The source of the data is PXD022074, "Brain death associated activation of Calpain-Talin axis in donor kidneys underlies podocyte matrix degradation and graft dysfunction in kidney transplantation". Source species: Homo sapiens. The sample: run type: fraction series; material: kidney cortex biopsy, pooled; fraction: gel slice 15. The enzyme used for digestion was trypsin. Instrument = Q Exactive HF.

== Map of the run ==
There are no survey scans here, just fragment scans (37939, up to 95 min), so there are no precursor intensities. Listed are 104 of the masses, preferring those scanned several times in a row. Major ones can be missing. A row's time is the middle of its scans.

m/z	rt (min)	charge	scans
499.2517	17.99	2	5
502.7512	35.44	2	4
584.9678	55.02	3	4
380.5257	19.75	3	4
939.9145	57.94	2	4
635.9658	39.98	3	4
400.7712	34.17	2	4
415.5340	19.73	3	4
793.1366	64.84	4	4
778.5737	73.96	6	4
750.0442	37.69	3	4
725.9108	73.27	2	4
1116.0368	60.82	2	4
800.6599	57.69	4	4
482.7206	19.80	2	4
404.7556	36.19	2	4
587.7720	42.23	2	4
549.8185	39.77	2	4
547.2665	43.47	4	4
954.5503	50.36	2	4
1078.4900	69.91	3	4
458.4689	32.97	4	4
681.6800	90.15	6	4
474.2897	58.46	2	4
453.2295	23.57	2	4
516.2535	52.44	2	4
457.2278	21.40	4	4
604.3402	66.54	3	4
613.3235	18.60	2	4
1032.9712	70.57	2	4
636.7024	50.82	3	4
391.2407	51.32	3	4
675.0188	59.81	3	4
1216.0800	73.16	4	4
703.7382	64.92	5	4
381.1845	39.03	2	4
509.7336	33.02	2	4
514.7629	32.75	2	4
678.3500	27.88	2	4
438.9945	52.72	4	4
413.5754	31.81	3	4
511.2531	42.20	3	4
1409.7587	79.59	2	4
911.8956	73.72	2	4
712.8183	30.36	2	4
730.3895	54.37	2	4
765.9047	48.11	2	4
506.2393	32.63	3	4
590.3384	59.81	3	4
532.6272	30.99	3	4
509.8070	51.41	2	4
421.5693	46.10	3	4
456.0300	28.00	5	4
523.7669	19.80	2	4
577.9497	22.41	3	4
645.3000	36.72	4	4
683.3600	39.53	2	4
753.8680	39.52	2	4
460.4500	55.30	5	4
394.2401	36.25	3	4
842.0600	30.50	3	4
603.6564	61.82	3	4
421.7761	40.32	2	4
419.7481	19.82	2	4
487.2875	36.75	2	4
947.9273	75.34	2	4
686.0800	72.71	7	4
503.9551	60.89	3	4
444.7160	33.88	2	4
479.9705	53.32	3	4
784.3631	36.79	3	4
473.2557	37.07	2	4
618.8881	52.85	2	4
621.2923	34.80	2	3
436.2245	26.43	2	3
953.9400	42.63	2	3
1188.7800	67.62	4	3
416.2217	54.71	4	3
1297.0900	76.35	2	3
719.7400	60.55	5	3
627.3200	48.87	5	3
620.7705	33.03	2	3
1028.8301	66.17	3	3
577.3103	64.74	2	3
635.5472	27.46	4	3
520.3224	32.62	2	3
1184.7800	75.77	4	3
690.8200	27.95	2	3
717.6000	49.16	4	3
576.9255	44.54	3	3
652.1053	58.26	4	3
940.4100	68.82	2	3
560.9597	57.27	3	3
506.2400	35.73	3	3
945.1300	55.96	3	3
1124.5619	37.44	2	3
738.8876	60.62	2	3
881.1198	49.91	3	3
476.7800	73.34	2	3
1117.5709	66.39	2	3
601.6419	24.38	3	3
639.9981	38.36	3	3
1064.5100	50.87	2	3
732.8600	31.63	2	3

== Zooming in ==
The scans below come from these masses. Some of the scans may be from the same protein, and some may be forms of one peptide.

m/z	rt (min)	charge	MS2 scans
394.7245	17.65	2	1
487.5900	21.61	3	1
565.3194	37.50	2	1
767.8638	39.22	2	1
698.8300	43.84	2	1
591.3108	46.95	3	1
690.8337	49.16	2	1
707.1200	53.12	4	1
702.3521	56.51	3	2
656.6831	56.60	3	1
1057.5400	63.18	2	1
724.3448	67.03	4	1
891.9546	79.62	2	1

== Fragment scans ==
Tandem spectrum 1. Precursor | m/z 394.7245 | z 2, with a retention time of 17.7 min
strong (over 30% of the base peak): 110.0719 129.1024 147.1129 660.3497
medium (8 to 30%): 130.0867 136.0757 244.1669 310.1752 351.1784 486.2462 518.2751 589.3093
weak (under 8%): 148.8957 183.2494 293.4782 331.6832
Peptide candidates:
1. KAAAHYK - 0.99
Protein: PHD finger protein 6 (PHF6, Q8IWS0)
Identified fragments: y(1) +K = 147.1129 | y(2) +Y = 310.1752 | y(4) +AH = 518.2751 | y(5) +A = 589.3093 | y(6) +A = 660.3497 | y(1)-H2O = 129.1024 | y(1)-NH3 = 130.0867 | int. AAAH = 351.1784 | immonium H = 110.0719 | immonium Y = 136.0757

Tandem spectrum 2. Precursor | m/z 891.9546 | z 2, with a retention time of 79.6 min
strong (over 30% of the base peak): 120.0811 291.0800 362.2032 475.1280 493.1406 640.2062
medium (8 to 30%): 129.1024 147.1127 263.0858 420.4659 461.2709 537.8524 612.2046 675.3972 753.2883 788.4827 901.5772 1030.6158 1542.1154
Peptide candidates:
1. C(pyrocam)FSDFIELLTLVSQK - 0.75
Protein: Large neutral amino acids transporter small subunit 2 (SLC7A8, Q9UHI5), if the peptide is right
Identified fragments: y(1) +K = 147.1127 | y(3) +SQ = 362.2032 | y(4) +V = 461.2709 | y(6) +TL = 675.3972 | y(7) +L = 788.4827 | y(8) +L = 901.5772 | y(9) +E = 1030.6158 | b(2) +C(pyrocam)F = 291.0800 | b(4) +SD = 493.1406 | b(5) +F = 640.2062 | b(6) +I = 753.2883 | y(1)-H2O = 129.1024 | b(4)-H2O = 475.1280 | a(2) = 263.0858 | immonium F = 120.0811

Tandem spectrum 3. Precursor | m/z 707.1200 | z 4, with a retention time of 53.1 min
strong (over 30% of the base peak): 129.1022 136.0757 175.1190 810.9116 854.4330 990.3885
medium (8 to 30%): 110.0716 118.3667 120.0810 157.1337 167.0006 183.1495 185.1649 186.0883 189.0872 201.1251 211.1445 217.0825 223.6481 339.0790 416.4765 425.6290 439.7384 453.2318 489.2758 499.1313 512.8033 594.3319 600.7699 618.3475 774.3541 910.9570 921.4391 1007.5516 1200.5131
Peptide candidates:
1. SEFYKHIVLSGGSTMYPGLPSRLER as its M+1 isotope - 0.90
Protein: Actin-related protein 2 (ACTR2, P61160)
Identified fragments: y(1) +R = 175.1190 | y(9)^2 = 512.8033 | y(10)^2 +Y = 594.3319 | y(15)^2 = 810.9116 | y(16)^2 +S = 854.4330 | y(17)^2 +L = 910.9570 | b(2) +SE = 217.0825 | b(7)^2 = 453.2318 | y(9)-NH3 = 1007.5516 | b(6)-H2O = 774.3541 | a(2) = 189.0872 | int. LP-CO = 183.1495 | int. LS = 201.1251 | int. LP = 211.1445 | immonium H = 110.0716 | immonium F = 120.0810 | immonium Y = 136.0757

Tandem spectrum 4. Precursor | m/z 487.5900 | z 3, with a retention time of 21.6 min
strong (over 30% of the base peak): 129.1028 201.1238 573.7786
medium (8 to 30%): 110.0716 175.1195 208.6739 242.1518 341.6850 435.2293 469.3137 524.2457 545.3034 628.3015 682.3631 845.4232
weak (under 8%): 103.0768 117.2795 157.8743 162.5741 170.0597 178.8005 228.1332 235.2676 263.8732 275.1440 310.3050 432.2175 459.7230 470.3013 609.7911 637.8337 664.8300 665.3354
Peptide candidates: no reliable match

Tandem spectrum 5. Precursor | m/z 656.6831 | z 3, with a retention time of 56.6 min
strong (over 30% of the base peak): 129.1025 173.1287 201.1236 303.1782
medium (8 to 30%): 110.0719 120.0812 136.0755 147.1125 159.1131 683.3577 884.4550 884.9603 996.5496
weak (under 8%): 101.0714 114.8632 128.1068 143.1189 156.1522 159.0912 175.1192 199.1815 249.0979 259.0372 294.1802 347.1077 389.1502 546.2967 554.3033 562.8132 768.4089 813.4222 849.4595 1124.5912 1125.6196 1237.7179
Peptide candidates:
1. TVAAC(cam)DLLQSLLHKDQR - 0.99
Protein: Serine/threonine-protein kinase Sgk2 (SGK2, Q9HBY8)
Identified fragments: y(1) +R = 175.1192 | y(2) +Q = 303.1782 | y(4) +KD = 546.2967 | y(5) +H = 683.3577 | y(8) +SLL = 996.5496 | y(9)^2 +Q = 562.8132 | y(10) +L = 1237.7179 | y(13)^2 +C(cam)DL = 813.4222 | y(15)^2 +AA = 884.4550 | b(2) +TV = 201.1236 | y(9)-NH3^2 = 554.3033 | a(2) = 173.1287 | int. C(cam)DL = 389.1502 | immonium Q = 101.0714 | immonium H = 110.0719 | y(15)^2 M+1 = 884.9603

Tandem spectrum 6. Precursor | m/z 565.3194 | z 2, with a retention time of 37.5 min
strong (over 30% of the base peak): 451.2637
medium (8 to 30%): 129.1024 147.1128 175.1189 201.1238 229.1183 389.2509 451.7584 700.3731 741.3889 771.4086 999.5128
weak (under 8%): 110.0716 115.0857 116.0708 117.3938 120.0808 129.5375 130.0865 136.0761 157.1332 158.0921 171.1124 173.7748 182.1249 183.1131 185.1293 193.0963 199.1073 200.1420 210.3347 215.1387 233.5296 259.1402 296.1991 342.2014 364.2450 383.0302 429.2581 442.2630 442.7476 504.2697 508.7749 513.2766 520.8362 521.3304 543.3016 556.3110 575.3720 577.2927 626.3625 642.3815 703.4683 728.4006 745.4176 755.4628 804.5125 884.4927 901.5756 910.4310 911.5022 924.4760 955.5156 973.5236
Peptide candidates:
1. LDIAGRDITR - 0.99
Protein: Actin-related protein 2 (ACTR2, P61160)
Identified fragments: y(1) +R = 175.1189 | y(3) +IT = 389.2509 | y(8)^2 = 451.2637 | y(9)^2 +D = 508.7749 | b(2) +LD = 229.1183 | b(3) +I = 342.2014 | b(6) +AGR = 626.3625 | b(7) +D = 741.3889 | b(9) +IT = 955.5156 | y(1)-NH3 = 158.0921 | y(2)-NH3 = 259.1402 | y(6)-NH3 = 700.3731 | y(7)-NH3 = 771.4086 | y(8)-NH3 = 884.4927 | y(8)-H2O^2 = 442.2630 | y(8)-NH3^2 = 442.7476 | y(9)-NH3 = 999.5128 | a(2) = 201.1238 | precursor-H2O^2 = 556.3110 | int. IA-CO = 157.1332 | int. IA = 185.1293 | int. IT = 215.1387
Probable co-eluting peptide: LDPTKTTLLK, 2+, precursor 565.35. Ions: y(1) = 147.1128 | y(5) = 575.3720 | y(6) = 703.4683 | y(7) = 804.5125 | y(8) = 901.5756

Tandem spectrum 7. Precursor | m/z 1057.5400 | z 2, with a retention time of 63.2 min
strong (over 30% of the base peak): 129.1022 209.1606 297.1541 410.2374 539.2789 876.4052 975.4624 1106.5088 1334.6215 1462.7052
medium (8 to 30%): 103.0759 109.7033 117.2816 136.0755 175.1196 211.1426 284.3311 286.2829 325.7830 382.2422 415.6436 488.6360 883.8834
Peptide candidates:
1. (+26)-VGNIEIKDLMVGDEASELR - 0.90
Protein: Actin-related protein 2 (ACTR2, P61160)
Identified fragments: y(1) +R = 175.1196 | y(8) = 876.4052 | y(9) +V = 975.4624 | y(10) +M = 1106.5088 | y(12) +DL = 1334.6215 | y(13) +K = 1462.7052 | b(3) +(+26)-VGN = 297.1541 | b(4) +I = 410.2374 | b(5) +E = 539.2789 | a(4) = 382.2422

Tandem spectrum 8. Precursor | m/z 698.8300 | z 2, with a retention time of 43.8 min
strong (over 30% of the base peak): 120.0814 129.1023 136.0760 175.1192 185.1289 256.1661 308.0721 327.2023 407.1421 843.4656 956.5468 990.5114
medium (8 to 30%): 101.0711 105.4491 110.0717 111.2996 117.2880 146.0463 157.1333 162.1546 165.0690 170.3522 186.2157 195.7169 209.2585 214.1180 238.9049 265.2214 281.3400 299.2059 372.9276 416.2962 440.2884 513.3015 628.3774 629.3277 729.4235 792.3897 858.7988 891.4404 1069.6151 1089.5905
Peptide candidates:
1. M(ox)C(cam)VVVYPEVER - 0.90
Protein: Large neutral amino acids transporter small subunit 2 (SLC7A8, Q9UHI5)
Identified fragments: y(1) +R = 175.1192 | y(5) = 629.3277 | y(6) +Y = 792.3897 | y(7) +V = 891.4404 | y(8) +V = 990.5114 | y(9) +V = 1089.5905 | b(2) +M(ox)C(cam) = 308.0721 | b(3) +V = 407.1421 | immonium Y = 136.0760
Probable co-eluting peptide: IAAAILNTPDLRK, 2+, precursor 698.42. Ions: b(2) = 185.1289 | b(3) = 256.1661 | b(4) = 327.2023 | y(3) = 416.2962 | b(5) = 440.2884 | y(5) = 628.3774 | y(6) = 729.4235 | y(7) = 843.4656 | y(8) = 956.5468

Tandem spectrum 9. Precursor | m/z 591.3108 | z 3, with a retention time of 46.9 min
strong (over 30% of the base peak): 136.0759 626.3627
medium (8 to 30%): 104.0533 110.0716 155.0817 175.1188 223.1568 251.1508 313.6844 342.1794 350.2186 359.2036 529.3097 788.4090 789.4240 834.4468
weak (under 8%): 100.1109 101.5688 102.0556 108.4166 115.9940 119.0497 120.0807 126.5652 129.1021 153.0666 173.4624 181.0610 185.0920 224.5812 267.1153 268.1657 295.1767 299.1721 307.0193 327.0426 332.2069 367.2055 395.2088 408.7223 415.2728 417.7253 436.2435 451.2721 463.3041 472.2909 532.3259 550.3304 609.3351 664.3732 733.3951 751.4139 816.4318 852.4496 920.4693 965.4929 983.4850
Peptide candidates:
1. HIVLSGGSTMYPGLPSR - 0.99
Protein: Actin-related protein 2 (ACTR2, P61160)
Identified fragments: y(1) +R = 175.1188 | y(3) +PS = 359.2036 | y(4) +L = 472.2909 | y(5) +G = 529.3097 | y(6) +P = 626.3627 | y(6)^2 = 313.6844 | y(7) +Y = 789.4240 | y(7)^2 = 395.2088 | y(8) +M = 920.4693 | b(2) +HI = 251.1508 | b(3) +V = 350.2186 | b(4) +L = 463.3041 | b(5) +S = 550.3304 | b(7) +GG = 664.3732 | b(8) +S = 751.4139 | b(9) +T = 852.4496 | b(10) +M = 983.4850 | y(3)-NH3 = 342.1794 | y(6)-NH3 = 609.3351 | b(3)-H2O = 332.2069 | b(5)-H2O = 532.3259 | b(6)-H2O^2 = 295.1767 | b(8)-H2O = 733.3951 | b(8)-H2O^2 = 367.2055 | b(9)-H2O = 834.4468 | b(9)-H2O^2 = 417.7253 | b(10)-H2O = 965.4929 | a(2) = 223.1568 | int. PG = 155.0817 | int. PS = 185.0920 | int. PGL = 268.1657 | immonium M = 104.0533 | immonium H = 110.0716 | immonium Y = 136.0759

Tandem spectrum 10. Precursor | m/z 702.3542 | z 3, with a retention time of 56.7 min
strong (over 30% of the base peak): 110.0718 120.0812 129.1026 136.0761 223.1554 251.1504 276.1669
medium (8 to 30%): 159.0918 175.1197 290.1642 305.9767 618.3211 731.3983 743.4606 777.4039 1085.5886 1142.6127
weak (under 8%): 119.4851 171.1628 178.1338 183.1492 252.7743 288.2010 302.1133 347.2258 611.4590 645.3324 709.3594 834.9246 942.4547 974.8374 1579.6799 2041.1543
Peptide candidates:
1. HLWDYTFGPEKLNIDTR - 0.99
Protein: Actin-related protein 2 (ACTR2, P61160)
Identified fragments: y(1) +R = 175.1197 | y(2) +T = 276.1669 | y(5) +NID = 618.3211 | y(6) +L = 731.3983 | y(9) +PEK = 1085.5886 | y(10) +G = 1142.6127 | y(13)^2 +YTF = 777.4039 | y(14)^2 +D = 834.9246 | b(2) +HL = 251.1504 | a(2) = 223.1554 | int. WD = 302.1133 | immonium H = 110.0718 | immonium F = 120.0812 | immonium Y = 136.0761 | immonium W = 159.0918

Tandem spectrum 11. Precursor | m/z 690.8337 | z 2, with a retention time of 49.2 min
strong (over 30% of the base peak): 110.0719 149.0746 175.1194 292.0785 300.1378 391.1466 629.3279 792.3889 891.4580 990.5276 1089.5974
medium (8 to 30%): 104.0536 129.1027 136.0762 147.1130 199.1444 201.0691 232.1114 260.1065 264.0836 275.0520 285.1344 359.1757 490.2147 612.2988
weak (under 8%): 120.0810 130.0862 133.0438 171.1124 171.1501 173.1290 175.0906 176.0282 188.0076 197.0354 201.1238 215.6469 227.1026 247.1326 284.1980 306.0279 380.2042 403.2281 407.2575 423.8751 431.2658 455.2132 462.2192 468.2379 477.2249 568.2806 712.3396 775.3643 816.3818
Against scan 8, this peptide measures about 15.99 Da lighter. Recurring here: scan 8's y(1), y(5), y(6), y(7), y(8) and y(9). Moved by the same mass: scan 8's b(2) to 292.0785, b(3) to 391.1466.
Peptide candidates:
1. MC(cam)VVVYPEVER - 0.99
Protein: Large neutral amino acids transporter small subunit 2 (SLC7A8, Q9UHI5)
Identified fragments: y(1) +R = 175.1194 | y(3) +VE = 403.2281 | y(5) +PE = 629.3279 | y(6) +Y = 792.3889 | y(7) +V = 891.4580 | y(8) +V = 990.5276 | y(9) +V = 1089.5974 | b(2) +MC(cam) = 292.0785 | b(3) +V = 391.1466 | b(4) +V = 490.2147 | y(5)-NH3 = 612.2988 | y(6)-NH3 = 775.3643 | a(2) = 264.0836 | a(4) = 462.2192 | int. VV-CO = 171.1501 | int. VV = 199.1444 | int. PE = 227.1026 | int. C(cam)V-CO = 232.1114 | int. C(cam)V = 260.1065 | int. C(cam)VV = 359.1757 | int. PEVE = 455.2132 | immonium M = 104.0536 | immonium C(cam) = 133.0438 | immonium Y = 136.0762

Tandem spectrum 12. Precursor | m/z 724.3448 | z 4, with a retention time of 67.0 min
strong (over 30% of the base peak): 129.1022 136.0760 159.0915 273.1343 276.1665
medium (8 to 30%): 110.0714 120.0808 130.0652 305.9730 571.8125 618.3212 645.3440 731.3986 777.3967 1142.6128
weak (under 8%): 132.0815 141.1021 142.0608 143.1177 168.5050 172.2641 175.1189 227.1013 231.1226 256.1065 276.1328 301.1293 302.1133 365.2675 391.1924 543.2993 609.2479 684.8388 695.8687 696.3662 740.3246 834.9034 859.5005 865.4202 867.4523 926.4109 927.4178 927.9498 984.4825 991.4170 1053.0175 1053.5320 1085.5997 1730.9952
Compared with scan 10, this peptide measures about 789.31 Da heavier. Recurring here: scan 10's y(1), y(2), y(5), y(6), y(9), y(10) and y(13)^2.
Peptide candidates:
1. NWDDMKHLWDYTFGPEKLNIDTR - 0.99
Protein: Actin-related protein 2 (ACTR2, P61160)
Identified fragments: y(1) +R = 175.1189 | y(2) +T = 276.1665 | y(3) +D = 391.1924 | y(5) +NI = 618.3212 | y(6) +L = 731.3986 | y(7) +K = 859.5005 | y(9) +PE = 1085.5997 | y(9)^2 = 543.2993 | y(10) +G = 1142.6128 | y(10)^2 = 571.8125 | y(11)^2 +F = 645.3440 | y(12)^2 +T = 695.8687 | y(13)^2 +Y = 777.3967 | y(14)^2 +D = 834.9034 | y(15)^2 +W = 927.9498 | y(16)^2 +L = 984.4825 | y(17)^2 +H = 1053.0175 | y(21)^3 = 865.4202 | b(2) +NW = 301.1293 | a(2) = 273.1343 | int. PE = 227.1013 | int. WD = 302.1133 | immonium H = 110.0714 | immonium F = 120.0808 | immonium Y = 136.0760 | immonium W = 159.0915 | y(12)^2 M+1 = 696.3662

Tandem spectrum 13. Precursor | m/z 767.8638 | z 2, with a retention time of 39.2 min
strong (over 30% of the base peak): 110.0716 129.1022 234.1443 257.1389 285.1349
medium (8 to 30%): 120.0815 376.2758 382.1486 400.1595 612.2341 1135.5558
Peptide candidates:
1. HFDPEFTQEAVSK - 0.90
Protein: Serine/threonine-protein kinase Sgk2 (SGK2, Q9HBY8)
Identified fragments: y(2) +SK = 234.1443 | y(10) = 1135.5558 | b(2) +HF = 285.1349 | b(3) +D = 400.1595 | y(1)-H2O = 129.1022 | b(3)-H2O = 382.1486 | a(2) = 257.1389 | immonium H = 110.0716 | immonium F = 120.0815

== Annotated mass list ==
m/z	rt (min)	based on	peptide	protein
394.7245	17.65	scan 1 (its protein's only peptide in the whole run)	KAAAHYK	PHF6 (rests on one peptide)
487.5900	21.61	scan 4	not assigned	-
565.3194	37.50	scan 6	LDIAGRDITR	ACTR2
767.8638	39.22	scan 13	HFDPEFTQEAVSK	SGK2
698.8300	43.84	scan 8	M(ox)C(cam)VVVYPEVER	SLC7A8
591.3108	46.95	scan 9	HIVLSGGSTMYPGLPSR	ACTR2
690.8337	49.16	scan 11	MC(cam)VVVYPEVER	SLC7A8
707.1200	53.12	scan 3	SEFYKHIVLSGGSTMYPGLPSRLER as its M+1 isotope	ACTR2
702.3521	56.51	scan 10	HLWDYTFGPEKLNIDTR	ACTR2
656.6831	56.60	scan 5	TVAAC(cam)DLLQSLLHKDQR	SGK2
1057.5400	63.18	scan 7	(+26)-VGNIEIKDLMVGDEASELR	ACTR2
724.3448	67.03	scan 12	NWDDMKHLWDYTFGPEKLNIDTR	ACTR2
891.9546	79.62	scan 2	C(pyrocam)FSDFIELLTLVSQK (uncertain)	SLC7A8, if the peptide is right

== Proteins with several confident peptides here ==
- Scans 3, 6, 7, 9, 10 and 12: 6 peptides of Actin-related protein 2 (ACTR2, P61160). These scans cover residues 47-65, 81-103, 182-191 and 295-319 of its 394 residues.
- Scans 5 and 13: 2 peptides of Serine/threonine-protein kinase Sgk2 (SGK2, Q9HBY8). These scans cover residues 258-274 and 321-333 of its 367 residues.